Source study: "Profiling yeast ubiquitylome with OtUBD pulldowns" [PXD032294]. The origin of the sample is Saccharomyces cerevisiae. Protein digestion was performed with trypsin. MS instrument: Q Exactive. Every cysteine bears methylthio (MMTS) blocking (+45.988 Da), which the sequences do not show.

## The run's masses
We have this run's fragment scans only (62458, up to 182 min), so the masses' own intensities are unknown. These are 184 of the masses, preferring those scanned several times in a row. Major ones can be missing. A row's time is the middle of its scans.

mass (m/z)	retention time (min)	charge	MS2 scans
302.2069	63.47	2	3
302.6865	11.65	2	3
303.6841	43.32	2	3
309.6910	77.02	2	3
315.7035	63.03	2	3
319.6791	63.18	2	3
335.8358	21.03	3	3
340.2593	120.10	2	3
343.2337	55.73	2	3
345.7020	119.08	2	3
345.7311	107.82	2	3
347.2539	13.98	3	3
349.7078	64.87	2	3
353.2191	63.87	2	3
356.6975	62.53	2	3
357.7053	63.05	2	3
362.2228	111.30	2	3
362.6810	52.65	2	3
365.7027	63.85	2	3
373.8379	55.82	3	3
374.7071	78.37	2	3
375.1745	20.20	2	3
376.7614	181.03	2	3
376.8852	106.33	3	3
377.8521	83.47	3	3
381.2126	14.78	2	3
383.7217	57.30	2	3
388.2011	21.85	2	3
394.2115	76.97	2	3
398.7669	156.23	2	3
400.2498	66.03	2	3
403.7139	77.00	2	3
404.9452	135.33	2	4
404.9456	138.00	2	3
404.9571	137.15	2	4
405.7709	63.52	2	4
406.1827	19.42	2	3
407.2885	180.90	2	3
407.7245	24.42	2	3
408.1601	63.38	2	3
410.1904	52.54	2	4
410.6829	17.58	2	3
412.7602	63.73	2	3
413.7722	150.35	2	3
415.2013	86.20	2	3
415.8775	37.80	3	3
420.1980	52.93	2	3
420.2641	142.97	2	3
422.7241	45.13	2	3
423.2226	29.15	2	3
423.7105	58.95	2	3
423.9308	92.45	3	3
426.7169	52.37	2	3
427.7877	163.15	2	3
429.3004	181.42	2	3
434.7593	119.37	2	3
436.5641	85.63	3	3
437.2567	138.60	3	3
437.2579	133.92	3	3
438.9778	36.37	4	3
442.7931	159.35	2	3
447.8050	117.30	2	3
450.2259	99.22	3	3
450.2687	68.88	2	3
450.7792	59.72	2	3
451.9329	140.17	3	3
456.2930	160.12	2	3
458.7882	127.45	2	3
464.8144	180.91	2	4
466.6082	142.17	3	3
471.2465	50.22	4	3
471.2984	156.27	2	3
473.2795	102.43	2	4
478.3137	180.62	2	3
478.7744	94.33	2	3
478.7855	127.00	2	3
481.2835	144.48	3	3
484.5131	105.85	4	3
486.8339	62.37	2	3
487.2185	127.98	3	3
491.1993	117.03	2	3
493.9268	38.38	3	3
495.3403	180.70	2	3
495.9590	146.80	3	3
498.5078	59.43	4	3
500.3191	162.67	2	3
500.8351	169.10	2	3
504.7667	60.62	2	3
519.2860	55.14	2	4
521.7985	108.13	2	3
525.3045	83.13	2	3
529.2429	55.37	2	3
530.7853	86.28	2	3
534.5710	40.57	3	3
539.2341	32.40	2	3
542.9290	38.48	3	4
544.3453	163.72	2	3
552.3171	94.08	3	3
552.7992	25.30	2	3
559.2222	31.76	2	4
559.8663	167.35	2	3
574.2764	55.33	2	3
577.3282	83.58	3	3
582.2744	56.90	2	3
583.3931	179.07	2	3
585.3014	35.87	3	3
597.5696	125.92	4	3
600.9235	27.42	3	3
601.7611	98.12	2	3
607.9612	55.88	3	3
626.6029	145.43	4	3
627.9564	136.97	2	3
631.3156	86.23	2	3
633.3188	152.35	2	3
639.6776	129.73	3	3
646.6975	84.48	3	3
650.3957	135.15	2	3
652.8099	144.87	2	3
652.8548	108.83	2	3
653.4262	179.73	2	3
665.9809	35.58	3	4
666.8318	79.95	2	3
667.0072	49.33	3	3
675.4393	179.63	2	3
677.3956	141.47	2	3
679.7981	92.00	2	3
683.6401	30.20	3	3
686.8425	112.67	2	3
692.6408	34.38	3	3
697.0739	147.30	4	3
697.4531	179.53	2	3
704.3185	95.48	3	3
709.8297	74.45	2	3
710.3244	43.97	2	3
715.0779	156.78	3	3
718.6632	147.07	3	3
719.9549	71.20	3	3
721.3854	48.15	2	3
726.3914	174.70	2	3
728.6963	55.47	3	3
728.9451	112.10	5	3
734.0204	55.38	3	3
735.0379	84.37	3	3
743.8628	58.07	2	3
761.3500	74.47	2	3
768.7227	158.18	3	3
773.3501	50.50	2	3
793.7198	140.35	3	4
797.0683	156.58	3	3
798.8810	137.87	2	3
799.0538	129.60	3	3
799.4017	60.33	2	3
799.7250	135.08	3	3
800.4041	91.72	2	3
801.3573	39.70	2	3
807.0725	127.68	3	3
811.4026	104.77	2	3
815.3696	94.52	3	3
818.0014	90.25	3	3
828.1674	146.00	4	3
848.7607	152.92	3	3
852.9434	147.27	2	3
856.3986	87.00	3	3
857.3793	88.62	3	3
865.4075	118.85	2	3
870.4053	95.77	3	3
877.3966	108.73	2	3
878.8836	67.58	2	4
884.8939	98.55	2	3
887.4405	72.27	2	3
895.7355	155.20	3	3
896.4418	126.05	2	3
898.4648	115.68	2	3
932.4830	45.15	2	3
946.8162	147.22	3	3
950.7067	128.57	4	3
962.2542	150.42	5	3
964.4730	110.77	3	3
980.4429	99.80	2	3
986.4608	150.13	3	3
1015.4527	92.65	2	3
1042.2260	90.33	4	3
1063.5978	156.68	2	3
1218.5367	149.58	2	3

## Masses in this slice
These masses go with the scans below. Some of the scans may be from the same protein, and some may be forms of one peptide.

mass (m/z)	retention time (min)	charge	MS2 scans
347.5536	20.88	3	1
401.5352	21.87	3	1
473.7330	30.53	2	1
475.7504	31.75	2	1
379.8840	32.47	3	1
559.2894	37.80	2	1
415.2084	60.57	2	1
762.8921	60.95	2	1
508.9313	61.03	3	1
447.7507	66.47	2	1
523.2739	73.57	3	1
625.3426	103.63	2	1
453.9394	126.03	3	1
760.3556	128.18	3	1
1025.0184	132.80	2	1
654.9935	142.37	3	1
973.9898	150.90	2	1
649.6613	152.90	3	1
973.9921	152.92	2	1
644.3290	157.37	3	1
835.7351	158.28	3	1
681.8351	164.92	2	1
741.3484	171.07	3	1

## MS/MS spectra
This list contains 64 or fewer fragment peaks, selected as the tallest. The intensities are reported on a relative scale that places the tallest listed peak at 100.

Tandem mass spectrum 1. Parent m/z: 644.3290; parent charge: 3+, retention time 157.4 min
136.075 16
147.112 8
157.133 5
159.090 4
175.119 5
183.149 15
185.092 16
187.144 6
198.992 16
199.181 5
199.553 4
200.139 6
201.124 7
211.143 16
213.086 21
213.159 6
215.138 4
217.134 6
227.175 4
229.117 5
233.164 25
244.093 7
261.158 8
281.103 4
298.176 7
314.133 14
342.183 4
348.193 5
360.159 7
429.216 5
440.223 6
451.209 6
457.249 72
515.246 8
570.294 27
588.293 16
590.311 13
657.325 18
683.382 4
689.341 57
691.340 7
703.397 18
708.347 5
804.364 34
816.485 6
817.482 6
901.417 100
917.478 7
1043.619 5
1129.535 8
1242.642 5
Assignment: FISPIMLDIPDTMPNAR (99%)
Protein: Vacuolar protein sorting-associated protein 9 (VPS9, P54787)
Peaks accounted for: 901.417 = y8+, 457.249 = y4+, 689.341 = y6+, 804.364 = y7+, 570.294 = int. PIMLD, 233.164 = a2+, 213.086 = int. PD, 211.143 = int. PI, 588.293 = y5+, 185.092 = int. SP, 183.149 = int. PI-CO, 314.133 = int. PDT, 1129.535 = y10+, 261.158 = b2+, 298.176 = int. ISP, 917.478 = b8+, 201.124 = int. IS, 360.159 = int. MLD, 451.209 = y8++, 440.223 = y4-NH3+, 1242.642 = b11+, 348.193 = b3+, 175.119 = y1+, 229.117 = int. LD, 429.216 = int. SPIM, 342.183 = int. PIM, 683.382 = int. PIMLDI
Likely co-fragmented peptide: KDAAEPFKIGDENINLLINELSK, 4+, precursor 643.60. Ions: 147.112 = y1+, 515.246 = b5+, 590.311 = y5+, 703.397 = y6+, 816.485 = y7+

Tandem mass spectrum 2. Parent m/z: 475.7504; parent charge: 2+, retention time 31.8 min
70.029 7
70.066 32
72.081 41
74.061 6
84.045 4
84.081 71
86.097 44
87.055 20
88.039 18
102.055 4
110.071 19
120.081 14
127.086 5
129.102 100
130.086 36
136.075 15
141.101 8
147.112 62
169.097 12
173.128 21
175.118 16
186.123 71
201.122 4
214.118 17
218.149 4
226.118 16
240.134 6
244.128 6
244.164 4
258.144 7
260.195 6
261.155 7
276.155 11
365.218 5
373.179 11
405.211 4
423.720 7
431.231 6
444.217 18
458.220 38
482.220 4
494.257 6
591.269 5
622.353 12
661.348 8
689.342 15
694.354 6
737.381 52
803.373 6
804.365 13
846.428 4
Assignment: NVDKEFAK (99%)
Protein: Peptide-N(4)-(N-acetyl-beta-glucosaminyl)asparagine amidase (PNG1, Q02890)
Peaks accounted for: 129.102 = y1-H2O+, 186.123 = a2+, 84.081 = K-NH3 immonium, 147.112 = y1+, 737.381 = y6+, 72.081 = V immonium, 130.086 = y1-NH3+, 87.055 = a1+, 88.039 = D immonium, 214.118 = b2+, 120.081 = F immonium, 622.353 = y5+, 494.257 = y4+, 365.218 = y3+, 84.045 = E-H2O immonium, 218.149 = y2+, 102.055 = E immonium, 405.211 = int. KEF, 201.122 = y2-NH3+

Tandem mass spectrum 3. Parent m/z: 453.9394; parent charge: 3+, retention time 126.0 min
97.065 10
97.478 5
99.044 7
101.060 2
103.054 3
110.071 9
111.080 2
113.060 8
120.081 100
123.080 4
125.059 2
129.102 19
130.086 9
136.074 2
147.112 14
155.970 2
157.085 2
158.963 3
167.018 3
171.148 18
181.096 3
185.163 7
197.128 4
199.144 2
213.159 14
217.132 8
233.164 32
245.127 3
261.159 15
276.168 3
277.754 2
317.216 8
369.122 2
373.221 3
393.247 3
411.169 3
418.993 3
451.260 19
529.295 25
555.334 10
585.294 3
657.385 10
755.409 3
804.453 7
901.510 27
Assignment: FLVVPFKPDGLK (99%)
Protein: Vacuolar protein sorting-associated protein 64 (VPS64, Q03944)
Peaks accounted for: 120.081 = F immonium, 233.164 = a2+, 901.510 = y8+, 529.295 = y5+, 129.102 = y1-H2O+, 451.260 = y8++, 171.148 = int. VV-CO, 261.159 = b2+, 213.159 = int. LV, 147.112 = y1+, 657.385 = y6+, 130.086 = y1-NH3+, 217.132 = int. PF-CO, 317.216 = y3+, 804.453 = y7+, 185.163 = int. LV-CO, 197.128 = int. VP, 245.127 = int. PF, 373.221 = int. PFK, 276.168 = int. FK, 199.144 = int. VV

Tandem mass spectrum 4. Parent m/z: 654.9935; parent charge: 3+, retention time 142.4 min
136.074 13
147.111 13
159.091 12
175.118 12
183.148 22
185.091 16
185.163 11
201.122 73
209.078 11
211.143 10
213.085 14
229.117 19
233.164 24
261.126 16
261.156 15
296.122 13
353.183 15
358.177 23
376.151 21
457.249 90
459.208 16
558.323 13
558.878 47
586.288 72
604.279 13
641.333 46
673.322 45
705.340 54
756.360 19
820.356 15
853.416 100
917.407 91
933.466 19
Relative to scan 1, this peptide measures about 31.99 Da heavier. Shared peaks include scan 1's b2+, y1+ and y4+.
Assignment: FISPIM[+15.9949]LDIPDTM[+15.9949]PNAR (99%)
Protein: Vacuolar protein sorting-associated protein 9 (VPS9, P54787)
Peaks accounted for: 853.416 = y8-CH4SO+, 917.407 = y8+, 457.249 = y4+, 586.288 = int. PIM[+15.9949]LD, 705.340 = y6+, 641.333 = y6-CH4SO+, 233.164 = a2+, 358.177 = int. PIM[+15.9949], 376.151 = int. M[+15.9949]LD, 756.360 = y7-CH4SO+, 933.466 = b8+, 459.208 = y8++, 820.356 = y7+, 261.156 = b2+, 604.279 = y5+, 558.323 = b5+, 175.118 = y1+

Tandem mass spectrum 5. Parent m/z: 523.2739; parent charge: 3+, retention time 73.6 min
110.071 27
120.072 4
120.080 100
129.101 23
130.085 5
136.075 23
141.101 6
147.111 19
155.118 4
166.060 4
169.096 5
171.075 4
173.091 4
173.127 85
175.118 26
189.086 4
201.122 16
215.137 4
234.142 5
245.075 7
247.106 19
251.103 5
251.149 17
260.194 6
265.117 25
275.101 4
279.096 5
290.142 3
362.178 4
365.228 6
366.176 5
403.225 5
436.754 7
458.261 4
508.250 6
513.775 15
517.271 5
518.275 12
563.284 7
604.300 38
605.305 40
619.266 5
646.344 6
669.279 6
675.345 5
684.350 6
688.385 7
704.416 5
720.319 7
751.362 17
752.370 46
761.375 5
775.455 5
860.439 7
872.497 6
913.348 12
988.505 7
Assignment: SLEIHQVDANLNSK (99%)
Protein: Factor arrest protein 8 (FAR8, Q05040)
Peaks accounted for: 173.127 = a2+, 110.071 = H immonium, 129.101 = y1-H2O+, 147.111 = y1+, 201.122 = b2+, 988.505 = y9+, 860.439 = y8+, 563.284 = y10++, 684.350 = y12++, 508.250 = int. EIHQ, 646.344 = y6+, 130.085 = y1-NH3+, 234.142 = y2+, 675.345 = y12-H2O++, 761.375 = y7+, 517.271 = precursor-H2O+++

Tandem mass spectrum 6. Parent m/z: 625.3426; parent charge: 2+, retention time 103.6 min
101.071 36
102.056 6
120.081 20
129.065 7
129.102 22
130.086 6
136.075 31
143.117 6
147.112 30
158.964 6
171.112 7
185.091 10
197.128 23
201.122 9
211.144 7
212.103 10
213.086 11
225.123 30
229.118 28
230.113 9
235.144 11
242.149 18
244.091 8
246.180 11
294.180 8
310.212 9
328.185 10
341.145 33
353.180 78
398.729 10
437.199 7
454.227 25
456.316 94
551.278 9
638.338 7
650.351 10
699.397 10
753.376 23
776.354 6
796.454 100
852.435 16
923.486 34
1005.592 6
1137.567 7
Assignment: [-17.0265]-QLQTPGADPLVK (99%)
Protein: Vacuolar protein sorting-associated protein 9 (VPS9, P54787)
Peaks accounted for: 796.454 = y8+, 456.316 = y4+, 353.180 = b3+, 101.071 = Q immonium, 341.145 = int. PGAD, 147.112 = y1+, 225.123 = b2+, 454.227 = b4+, 197.128 = a2+, 129.102 = y1-H2O+, 242.149 = int. LQ, 213.086 = int. DP, 246.180 = y2+, 699.397 = y7+, 212.103 = int. QT-H2O, 398.729 = y8++, 185.091 = int. DP-CO, 551.278 = b5+, 230.113 = int. QT, 310.212 = int. PLV, 244.091 = int. GAD, 211.144 = int. PL, 437.199 = b4-NH3+, 129.065 = int. GA, 776.354 = b8-H2O+, 130.086 = y1-NH3+

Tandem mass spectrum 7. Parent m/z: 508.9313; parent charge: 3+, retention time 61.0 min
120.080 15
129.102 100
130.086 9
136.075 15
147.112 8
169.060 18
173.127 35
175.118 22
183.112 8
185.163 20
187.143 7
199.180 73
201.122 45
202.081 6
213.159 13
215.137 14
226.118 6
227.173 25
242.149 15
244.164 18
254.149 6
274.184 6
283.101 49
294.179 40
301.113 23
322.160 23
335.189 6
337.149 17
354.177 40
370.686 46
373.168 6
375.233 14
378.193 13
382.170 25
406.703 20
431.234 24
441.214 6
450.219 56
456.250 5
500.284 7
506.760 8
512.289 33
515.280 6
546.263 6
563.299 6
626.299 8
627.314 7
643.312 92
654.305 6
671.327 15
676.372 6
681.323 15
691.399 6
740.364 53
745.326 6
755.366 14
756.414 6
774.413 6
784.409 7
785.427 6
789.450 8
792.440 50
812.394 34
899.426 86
Assignment: EGNVLISGGADHTVR (99%)
Protein: SAGA complex/transcription factor TFIID complex subunit TAF5 (TAF5, P38129)
Peaks accounted for: 899.426 = y9+, 450.219 = y9++, 283.101 = b3-H2O+, 812.394 = y8+, 512.289 = y4+, 382.170 = b4-H2O+, 301.113 = b3+, 175.118 = y1+, 406.703 = y8++, 169.060 = b2-H2O+, 681.323 = y6-NH3+, 755.366 = y7+, 375.233 = y3+, 378.193 = y7++, 506.760 = y10++, 626.299 = b13++, 627.314 = y5+, 274.184 = y2+, 563.299 = y11++, 202.081 = int. SGG, 441.214 = y9-H2O++

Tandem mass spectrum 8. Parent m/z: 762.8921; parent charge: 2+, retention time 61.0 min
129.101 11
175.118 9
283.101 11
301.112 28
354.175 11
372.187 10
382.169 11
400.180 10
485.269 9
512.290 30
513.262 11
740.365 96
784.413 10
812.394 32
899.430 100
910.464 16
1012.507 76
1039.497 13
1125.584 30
The same neutral mass as scan 7, at another charge and at about the same time. Recurring here: that scan's b3+, y1+, y4+, y8+ and y9+.
Assignment: EGNVLISGGADHTVR (99%)
Protein: SAGA complex/transcription factor TFIID complex subunit TAF5 (TAF5, P38129)
Peaks accounted for: 899.430 = y9+, 1012.507 = y10+, 812.394 = y8+, 1125.584 = y11+, 512.290 = y4+, 301.112 = b3+, 513.262 = b5+, 382.169 = b4-H2O+, 283.101 = b3-H2O+, 400.180 = b4+, 372.187 = a4+, 485.269 = a5+, 175.118 = y1+

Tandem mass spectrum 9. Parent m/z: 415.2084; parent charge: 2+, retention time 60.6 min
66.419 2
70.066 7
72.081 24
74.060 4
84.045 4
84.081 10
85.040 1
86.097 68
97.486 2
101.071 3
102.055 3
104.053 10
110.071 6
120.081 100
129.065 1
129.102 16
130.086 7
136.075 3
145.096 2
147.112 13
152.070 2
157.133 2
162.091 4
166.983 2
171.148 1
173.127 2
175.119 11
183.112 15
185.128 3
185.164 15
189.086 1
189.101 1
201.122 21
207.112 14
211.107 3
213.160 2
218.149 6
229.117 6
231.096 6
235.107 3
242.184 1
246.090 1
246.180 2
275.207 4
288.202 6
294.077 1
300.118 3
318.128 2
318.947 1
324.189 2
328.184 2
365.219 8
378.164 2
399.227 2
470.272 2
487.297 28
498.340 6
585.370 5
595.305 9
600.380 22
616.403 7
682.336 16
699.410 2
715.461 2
Assignment: FSTEFAK (99%)
Protein: Protein transport protein SEC24 (SEC24, P40482)
Peaks accounted for: 120.081 = F immonium, 201.122 = y2-NH3+, 129.102 = y1-H2O+, 682.336 = y6+, 207.112 = a2+, 147.112 = y1+, 84.081 = K-NH3 immonium, 595.305 = y5+, 365.219 = y3+, 130.086 = y1-NH3+, 218.149 = y2+, 84.045 = E-H2O immonium, 74.060 = T immonium, 102.055 = E immonium, 235.107 = b2+, 300.118 = int. STE-H2O, 378.164 = int. TEF, 318.128 = int. STE

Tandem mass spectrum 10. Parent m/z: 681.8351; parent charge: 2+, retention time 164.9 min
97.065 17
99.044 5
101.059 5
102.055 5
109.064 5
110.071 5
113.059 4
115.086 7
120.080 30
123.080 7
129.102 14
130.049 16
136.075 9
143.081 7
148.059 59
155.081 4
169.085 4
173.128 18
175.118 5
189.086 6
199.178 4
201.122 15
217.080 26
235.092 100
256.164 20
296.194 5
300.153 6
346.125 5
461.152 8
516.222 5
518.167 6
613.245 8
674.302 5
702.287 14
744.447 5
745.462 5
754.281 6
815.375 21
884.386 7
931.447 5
Assignment: IGPCVDALLSLSE (90%)
Protein: Vacuolar protein sorting-associated protein 9 (VPS9, P54787)
Peaks accounted for: 235.092 = y2+, 148.059 = y1+, 217.080 = y2-H2O+, 815.375 = b8+, 173.128 = int. LS-CO, 130.049 = y1-H2O+, 201.122 = int. LS, 702.287 = b7+, 613.245 = b6-H2O+, 461.152 = int. PCVD, 300.153 = int. DAL, 516.222 = b5+, 346.125 = int. PCV, 102.055 = E immonium, 155.081 = int. GP

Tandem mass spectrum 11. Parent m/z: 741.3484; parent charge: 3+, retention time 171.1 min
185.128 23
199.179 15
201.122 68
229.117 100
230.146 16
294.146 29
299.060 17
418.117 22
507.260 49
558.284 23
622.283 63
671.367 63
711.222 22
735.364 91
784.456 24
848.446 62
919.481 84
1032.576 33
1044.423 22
Assignment: VEFSPCGNYFLAILDNVM[+15.9949]K (90%)
Protein: Eukaryotic translation initiation factor 3 subunit I (TIF34, P40217)
Peaks accounted for: 229.117 = b2+, 735.364 = y6+, 919.481 = y8+, 201.122 = a2+, 671.367 = y6-CH4SO+, 622.283 = y5+, 848.446 = y7+, 507.260 = y4+, 1032.576 = y9+, 294.146 = y2+, 784.456 = y7-CH4SO+, 558.284 = y5-CH4SO+, 185.128 = int. LA, 418.117 = int. PCGN, 230.146 = y2-CH4SO+

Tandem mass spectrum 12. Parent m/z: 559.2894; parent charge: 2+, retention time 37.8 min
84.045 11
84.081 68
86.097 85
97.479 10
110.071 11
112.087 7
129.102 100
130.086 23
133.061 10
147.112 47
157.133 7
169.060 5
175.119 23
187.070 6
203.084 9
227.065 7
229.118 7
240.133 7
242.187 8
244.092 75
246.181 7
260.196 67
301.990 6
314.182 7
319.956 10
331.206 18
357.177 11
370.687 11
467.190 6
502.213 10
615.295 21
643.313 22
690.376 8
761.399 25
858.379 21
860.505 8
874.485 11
Assignment: DQIKEEDLK (99%)
Protein: Peptide-N(4)-(N-acetyl-beta-glucosaminyl)asparagine amidase (PNG1, Q02890)
Peaks accounted for: 129.102 = y1-H2O+, 86.097 = L/I immonium, 244.092 = b2+, 84.081 = K-NH3 immonium, 260.196 = y2+, 147.112 = y1+, 761.399 = y6+, 130.086 = y1-NH3+, 615.295 = y5-H2O+, 858.379 = b7+, 874.485 = y7+, 84.045 = E-H2O immonium, 357.177 = b3+, 502.213 = int. KEED, 242.187 = y2-H2O+, 229.118 = int. DL, 227.065 = b2-NH3+

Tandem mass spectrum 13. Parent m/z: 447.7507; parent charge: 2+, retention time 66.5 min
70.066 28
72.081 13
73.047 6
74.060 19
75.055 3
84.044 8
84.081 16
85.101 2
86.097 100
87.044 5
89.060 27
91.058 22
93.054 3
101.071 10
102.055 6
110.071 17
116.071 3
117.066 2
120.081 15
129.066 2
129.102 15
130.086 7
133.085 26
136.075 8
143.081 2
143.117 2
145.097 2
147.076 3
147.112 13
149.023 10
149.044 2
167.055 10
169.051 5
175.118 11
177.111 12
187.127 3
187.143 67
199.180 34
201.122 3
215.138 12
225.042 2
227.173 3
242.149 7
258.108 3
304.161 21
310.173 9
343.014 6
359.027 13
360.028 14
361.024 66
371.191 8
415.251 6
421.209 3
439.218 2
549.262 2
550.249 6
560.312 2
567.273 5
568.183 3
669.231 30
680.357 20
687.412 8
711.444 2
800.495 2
Assignment: TLLQEYK (99%)
Protein: SAGA complex/transcription factor TFIID complex subunit TAF5 (TAF5, P38129)
Peaks accounted for: 86.097 = L/I immonium, 187.143 = a2+, 680.357 = y5+, 74.060 = a1+, 84.081 = K-NH3 immonium, 129.102 = y1-H2O+, 147.112 = y1+, 215.138 = b2+, 101.071 = Q immonium, 310.173 = y2+, 371.191 = int. LQE, 84.044 = E-H2O immonium, 136.075 = Y immonium, 130.086 = y1-NH3+, 102.055 = E immonium, 550.249 = y4-NH3+, 567.273 = y4+, 421.209 = y3-H2O+, 439.218 = y3+, 549.262 = y4-H2O+

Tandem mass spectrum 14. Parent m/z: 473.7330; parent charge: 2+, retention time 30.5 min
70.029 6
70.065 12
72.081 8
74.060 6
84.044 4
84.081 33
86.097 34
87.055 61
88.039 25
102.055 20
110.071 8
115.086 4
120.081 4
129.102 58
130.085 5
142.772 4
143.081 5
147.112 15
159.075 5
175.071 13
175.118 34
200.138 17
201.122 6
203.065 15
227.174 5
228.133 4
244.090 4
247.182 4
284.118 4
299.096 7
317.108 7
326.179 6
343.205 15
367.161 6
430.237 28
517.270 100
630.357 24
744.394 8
Assignment: DSNLSSPAR (99%)
Protein: SAGA complex/transcription factor TFIID complex subunit TAF5 (TAF5, P38129)
Peaks accounted for: 517.270 = y5+, 87.055 = N immonium, 175.118 = y1+, 86.097 = L/I immonium, 430.237 = y4+, 88.039 = a1+, 630.357 = y6+, 200.138 = int. NL-CO, 343.205 = y3+, 203.065 = b2+, 175.071 = a2+, 70.065 = P immonium, 744.394 = y7+, 299.096 = b3-H2O+, 317.108 = b3+, 326.179 = y3-NH3+, 201.122 = int. LS, 228.133 = int. NL

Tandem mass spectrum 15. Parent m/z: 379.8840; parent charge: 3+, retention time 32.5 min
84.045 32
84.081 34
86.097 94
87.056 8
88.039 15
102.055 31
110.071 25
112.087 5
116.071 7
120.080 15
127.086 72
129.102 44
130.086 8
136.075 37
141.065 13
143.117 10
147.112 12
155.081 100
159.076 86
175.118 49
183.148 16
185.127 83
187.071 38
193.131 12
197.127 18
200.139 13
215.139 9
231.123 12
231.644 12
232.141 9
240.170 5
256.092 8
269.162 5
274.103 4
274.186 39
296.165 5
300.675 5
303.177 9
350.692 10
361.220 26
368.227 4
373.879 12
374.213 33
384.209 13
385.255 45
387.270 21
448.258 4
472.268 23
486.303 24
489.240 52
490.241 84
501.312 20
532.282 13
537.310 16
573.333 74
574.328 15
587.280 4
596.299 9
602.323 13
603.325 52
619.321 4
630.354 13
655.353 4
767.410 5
Assignment: ELKHENIVR (99%)
Protein: Cyclin-dependent protein kinase PHO85 (PHO85, P17157)
Peaks accounted for: 86.097 = L/I immonium, 175.118 = y1+, 274.186 = y2+, 84.081 = K-NH3 immonium, 84.045 = E-H2O immonium, 102.055 = a1+, 110.071 = H immonium, 387.270 = y3+, 501.312 = y4+, 630.354 = y5+, 384.209 = y6++, 373.879 = precursor-H2O+++, 215.139 = a2+, 87.056 = N immonium, 112.087 = R-NH3 immonium, 767.410 = y6+, 619.321 = b5-H2O+, 448.258 = y7++

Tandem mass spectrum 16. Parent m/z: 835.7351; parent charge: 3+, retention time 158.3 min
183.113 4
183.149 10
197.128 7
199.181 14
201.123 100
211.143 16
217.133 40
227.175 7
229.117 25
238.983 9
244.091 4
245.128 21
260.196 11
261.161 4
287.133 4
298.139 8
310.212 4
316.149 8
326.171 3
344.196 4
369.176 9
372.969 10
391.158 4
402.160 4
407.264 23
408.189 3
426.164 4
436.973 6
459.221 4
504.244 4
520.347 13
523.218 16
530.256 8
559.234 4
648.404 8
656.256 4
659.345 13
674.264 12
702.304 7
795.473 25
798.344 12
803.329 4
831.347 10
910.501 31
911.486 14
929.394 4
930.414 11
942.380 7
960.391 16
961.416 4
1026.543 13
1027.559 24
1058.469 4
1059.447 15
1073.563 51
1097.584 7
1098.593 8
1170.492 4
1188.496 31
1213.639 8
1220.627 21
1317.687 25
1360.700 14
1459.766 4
Assignment: DISAQDKGDEEPFYDFQIFIK (99%)
Protein: Vacuolar protein sorting-associated protein 9 (VPS9, P54787)
Peaks accounted for: 201.123 = a2+, 1073.563 = y8+, 217.133 = int. PF-CO, 1188.496 = b11+, 910.501 = y7+, 229.117 = b2+, 1317.687 = y10+, 795.473 = y6+, 407.264 = y3+, 245.128 = int. PF, 1220.627 = y9+, 523.218 = int. PFYD, 1059.447 = b10+, 520.347 = y4+, 659.345 = y10++, 798.344 = b14++, 260.196 = y2+, 930.414 = b9+, 369.176 = b4-H2O+, 648.404 = y5+, 298.139 = b3-H2O+, 316.149 = b3+, 391.158 = int. DFQ, 244.091 = int. QD, 261.161 = int. IF, 402.160 = int. SAQD, 929.394 = b16++, 1170.492 = b11-H2O+, 287.133 = int. SAQ, 426.164 = int. FYD, 504.244 = int. DFQI, 408.189 = int. PFY

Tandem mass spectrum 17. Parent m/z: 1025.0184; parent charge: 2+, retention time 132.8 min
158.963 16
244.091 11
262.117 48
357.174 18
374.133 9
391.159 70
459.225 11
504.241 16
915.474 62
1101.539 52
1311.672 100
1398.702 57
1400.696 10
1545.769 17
Assignment: FNELFSPIGEPTQEEALK (90%)
Protein: Vacuolar protein sorting-associated protein 9 (VPS9, P54787)
Peaks accounted for: 1311.672 = y12+, 391.159 = b3+, 915.474 = y8+, 1398.702 = y13+, 1101.539 = y10+, 262.117 = b2+, 357.174 = int. NEL, 1545.769 = y14+, 504.241 = b4+, 244.091 = int. NE, 374.133 = b3-NH3+

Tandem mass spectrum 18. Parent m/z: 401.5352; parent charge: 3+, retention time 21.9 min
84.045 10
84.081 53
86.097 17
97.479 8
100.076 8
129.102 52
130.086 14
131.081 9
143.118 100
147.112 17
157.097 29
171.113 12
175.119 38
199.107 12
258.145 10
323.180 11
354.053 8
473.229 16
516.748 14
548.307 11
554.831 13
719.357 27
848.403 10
Assignment: AVSPEGEKEEK (99%)
Protein: Factor arrest protein 8 (FAR8, Q05040)
Peaks accounted for: 143.118 = a2+, 84.081 = K-NH3 immonium, 129.102 = y1-H2O+, 719.357 = y6+, 147.112 = y1+, 473.229 = y8++, 516.748 = y9++, 130.086 = y1-NH3+, 171.113 = b2+, 84.045 = E-H2O immonium, 848.403 = y7+, 258.145 = b3+

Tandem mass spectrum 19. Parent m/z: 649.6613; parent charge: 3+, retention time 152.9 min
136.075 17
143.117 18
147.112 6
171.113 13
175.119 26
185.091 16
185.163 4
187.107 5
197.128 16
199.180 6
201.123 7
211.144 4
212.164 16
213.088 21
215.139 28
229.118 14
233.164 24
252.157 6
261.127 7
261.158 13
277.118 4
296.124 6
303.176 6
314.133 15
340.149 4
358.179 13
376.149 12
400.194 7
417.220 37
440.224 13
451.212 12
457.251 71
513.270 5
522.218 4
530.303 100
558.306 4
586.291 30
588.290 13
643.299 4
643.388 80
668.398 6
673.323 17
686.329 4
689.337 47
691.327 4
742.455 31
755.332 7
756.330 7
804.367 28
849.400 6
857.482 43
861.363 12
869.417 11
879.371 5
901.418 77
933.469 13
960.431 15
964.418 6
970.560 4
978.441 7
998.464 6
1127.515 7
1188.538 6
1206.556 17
Compared with scan 4, the neutral mass is about 16.00 Da lighter. Recurring here: scan 4's b2+, b8+, y1+ and y4+. Moved by the same mass, divided by the ion's charge: scan 4's y5+ to 588.290, y6+ to 689.337, y7+ to 804.367, y8+ to 901.418, y8++ to 451.212.
Assignment: FISPIM[+15.9949]LDIPDTMPNAR (99%)
Protein: Vacuolar protein sorting-associated protein 9 (VPS9, P54787)
Peaks accounted for: 901.418 = y8+, 457.251 = y4+, 689.337 = y6+, 586.291 = int. PIM[+15.9949]LD, 804.367 = y7+, 175.119 = y1+, 233.164 = a2+, 314.133 = int. PDT, 358.179 = int. PIM[+15.9949], 588.290 = y5+, 261.158 = b2+, 933.469 = b8+, 440.224 = y4-NH3+, 451.212 = y8++, 296.124 = int. PDT-H2O, 686.329 = y12-H2O++

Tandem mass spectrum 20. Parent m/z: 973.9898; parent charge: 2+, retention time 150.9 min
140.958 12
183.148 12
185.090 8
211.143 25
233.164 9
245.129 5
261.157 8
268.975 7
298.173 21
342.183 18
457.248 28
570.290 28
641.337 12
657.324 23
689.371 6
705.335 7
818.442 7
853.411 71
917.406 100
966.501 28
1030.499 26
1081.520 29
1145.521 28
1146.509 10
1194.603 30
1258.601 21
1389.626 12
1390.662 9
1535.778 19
Against scan 4, this peptide measures about 15.99 Da lighter. The peaks in common include scan 4's b2+, y4+, y6+ and y8+.
Assignment: FISPIMLDIPDTM[+15.9949]PNAR (99%)
Protein: Vacuolar protein sorting-associated protein 9 (VPS9, P54787)
Peaks accounted for: 917.406 = y8+, 853.411 = y8-CH4SO+, 1194.603 = y11-CH4SO+, 1081.520 = y10-CH4SO+, 1145.521 = y10+, 570.290 = int. PIMLD, 457.248 = y4+, 1030.499 = y9+, 298.173 = int. ISP, 1258.601 = y11+, 1535.778 = y14-CH4SO+, 342.183 = int. PIM, 1389.626 = y12+, 233.164 = a2+, 261.157 = b2+, 705.335 = y6+, 689.371 = b6+

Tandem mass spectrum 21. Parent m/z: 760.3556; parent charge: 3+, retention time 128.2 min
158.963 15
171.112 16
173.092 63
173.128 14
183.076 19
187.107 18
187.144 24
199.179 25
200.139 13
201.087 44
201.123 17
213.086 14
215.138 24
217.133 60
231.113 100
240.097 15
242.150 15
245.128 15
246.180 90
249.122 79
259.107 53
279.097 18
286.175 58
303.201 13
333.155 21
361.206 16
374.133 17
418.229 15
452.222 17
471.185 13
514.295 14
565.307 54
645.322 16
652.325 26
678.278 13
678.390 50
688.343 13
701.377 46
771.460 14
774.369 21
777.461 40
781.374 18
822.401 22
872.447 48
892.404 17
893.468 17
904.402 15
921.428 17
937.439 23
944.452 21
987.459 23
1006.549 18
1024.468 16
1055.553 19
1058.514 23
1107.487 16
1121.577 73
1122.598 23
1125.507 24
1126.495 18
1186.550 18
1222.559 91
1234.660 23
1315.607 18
Assignment: EFDPFSQLEQAN[+0.9840]GNPDKDVK (98%)
Protein: Vacuolar protein sorting-associated protein 9 (VPS9, P54787)
Peaks accounted for: 246.180 = y2+, 249.122 = a2+, 259.107 = b2-H2O+, 872.447 = y8+, 701.377 = y6+, 987.459 = y9+, 1058.514 = y10+, 822.401 = y15++, 944.452 = y17++, 1186.550 = y11+, 1315.607 = y12+, 374.133 = b3-H2O+, 361.206 = y3+, 471.185 = b4-H2O+

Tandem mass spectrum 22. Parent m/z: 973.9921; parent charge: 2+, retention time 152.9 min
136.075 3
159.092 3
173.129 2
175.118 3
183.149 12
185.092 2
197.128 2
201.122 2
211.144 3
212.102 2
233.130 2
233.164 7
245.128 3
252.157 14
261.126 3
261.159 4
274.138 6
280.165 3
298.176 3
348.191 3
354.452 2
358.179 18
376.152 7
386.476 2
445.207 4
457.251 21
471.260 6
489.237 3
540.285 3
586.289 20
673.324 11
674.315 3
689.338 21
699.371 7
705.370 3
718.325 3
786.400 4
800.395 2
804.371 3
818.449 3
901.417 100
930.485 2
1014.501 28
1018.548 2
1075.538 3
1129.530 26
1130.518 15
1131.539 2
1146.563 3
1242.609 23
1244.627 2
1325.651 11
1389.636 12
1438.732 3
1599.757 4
The same precursor as scan 20, but 2 min later. A modification may sit on another residue here, which would move the fragments between the two sites. The peaks in common include scan 20's b2+, y4+ and y12+.
Assignment: FISPIM[+15.9949]LDIPDTMPNAR (99%)
Protein: Vacuolar protein sorting-associated protein 9 (VPS9, P54787)
Peaks accounted for: 901.417 = y8+, 1014.501 = y9+, 1129.530 = y10+, 1242.609 = y11+, 689.338 = y6+, 457.251 = y4+, 586.289 = int. PIM[+15.9949]LD, 358.179 = int. PIM[+15.9949], 183.149 = int. PI-CO, 1389.636 = y12+, 1325.651 = y12-CH4SO+, 233.164 = a2+, 699.371 = int. PIM[+15.9949]LDI, 376.152 = int. M[+15.9949]LD, 471.260 = int. PIM[+15.9949]L, 261.159 = b2+, 445.207 = int. SPIM[+15.9949], 298.176 = int. ISP, 261.126 = int. IM[+15.9949], 211.144 = int. PI, 280.165 = int. ISP-H2O, 818.449 = b7+, 175.118 = y1+, 804.371 = y7+, 348.191 = b3+, 1438.732 = y13-CH4SO+, 489.237 = int. IM[+15.9949]LD, 185.092 = int. SP, 800.395 = y14++, 233.130 = int. IM[+15.9949]-CO, 212.102 = int. PN, 201.122 = int. IS, 173.129 = int. IS-CO

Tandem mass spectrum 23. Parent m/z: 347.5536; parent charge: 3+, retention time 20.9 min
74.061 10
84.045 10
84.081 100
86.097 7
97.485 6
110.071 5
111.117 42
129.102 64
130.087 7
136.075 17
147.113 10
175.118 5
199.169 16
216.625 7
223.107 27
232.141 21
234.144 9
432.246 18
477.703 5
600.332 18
Assignment: KLAKPAPTSK (90%)
Protein: Topoisomerase I damage affected protein 4 (TDA4, P47153)
Peaks accounted for: 84.081 = K-NH3 immonium, 129.102 = y1-H2O+, 432.246 = y4+, 600.332 = y6+, 74.061 = y1++, 147.113 = y1+, 234.144 = y2+, 216.625 = y4++, 130.087 = y1-NH3+, 86.097 = L/I immonium

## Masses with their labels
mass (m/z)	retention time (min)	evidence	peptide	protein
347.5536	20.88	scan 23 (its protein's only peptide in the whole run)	KLAKPAPTSK	TDA4 (rests on one peptide)
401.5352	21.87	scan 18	AVSPEGEKEEK	FAR8
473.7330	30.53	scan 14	DSNLSSPAR	TAF5
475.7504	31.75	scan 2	NVDKEFAK	PNG1
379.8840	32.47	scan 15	ELKHENIVR	PHO85
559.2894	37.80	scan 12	DQIKEEDLK	PNG1
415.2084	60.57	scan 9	FSTEFAK	SEC24
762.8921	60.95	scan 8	EGNVLISGGADHTVR	TAF5
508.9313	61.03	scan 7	EGNVLISGGADHTVR	TAF5
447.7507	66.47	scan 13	TLLQEYK	TAF5
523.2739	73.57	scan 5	SLEIHQVDANLNSK	FAR8
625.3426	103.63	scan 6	[-17.0265]-QLQTPGADPLVK	VPS9
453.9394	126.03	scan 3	FLVVPFKPDGLK	VPS64
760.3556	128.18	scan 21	EFDPFSQLEQAN[+0.9840]GNPDKDVK	VPS9
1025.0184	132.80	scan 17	FNELFSPIGEPTQEEALK	VPS9
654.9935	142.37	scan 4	FISPIM[+15.9949]LDIPDTM[+15.9949]PNAR	VPS9
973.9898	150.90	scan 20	FISPIMLDIPDTM[+15.9949]PNAR	VPS9
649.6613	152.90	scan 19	FISPIM[+15.9949]LDIPDTMPNAR	VPS9
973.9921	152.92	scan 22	FISPIM[+15.9949]LDIPDTMPNAR	VPS9
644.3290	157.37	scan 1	FISPIMLDIPDTMPNAR	VPS9
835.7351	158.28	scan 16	DISAQDKGDEEPFYDFQIFIK	VPS9
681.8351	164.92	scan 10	IGPCVDALLSLSE	VPS9
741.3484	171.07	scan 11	VEFSPCGNYFLAILDNVM[+15.9949]K	TIF34

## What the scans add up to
- Scans 1, 4, 6, 10, 16, 17, 19, 20, 21 and 22: 6 peptides of Vacuolar protein sorting-associated protein 9 (VPS9, P54787). These scans cover residues 12-31, 48-80, 185-201, 370-387 and 439-451 of its 451 residues.
- Scans 2 and 12: 2 peptides of Peptide-N(4)-(N-acetyl-beta-glucosaminyl)asparagine amidase (PNG1, Q02890). These scans cover residues 87-94 and 282-290 of its 363 residues.
- Scans 5 and 18: 2 peptides of Factor arrest protein 8 (FAR8, Q05040). These scans cover residues 67-77 and 216-229 of its 523 residues.
- Scans 7, 8, 13 and 14: 3 peptides of SAGA complex/transcription factor TFIID complex subunit TAF5 (TAF5, P38129). These scans cover residues 362-368, 410-418 and 705-719 of its 798 residues.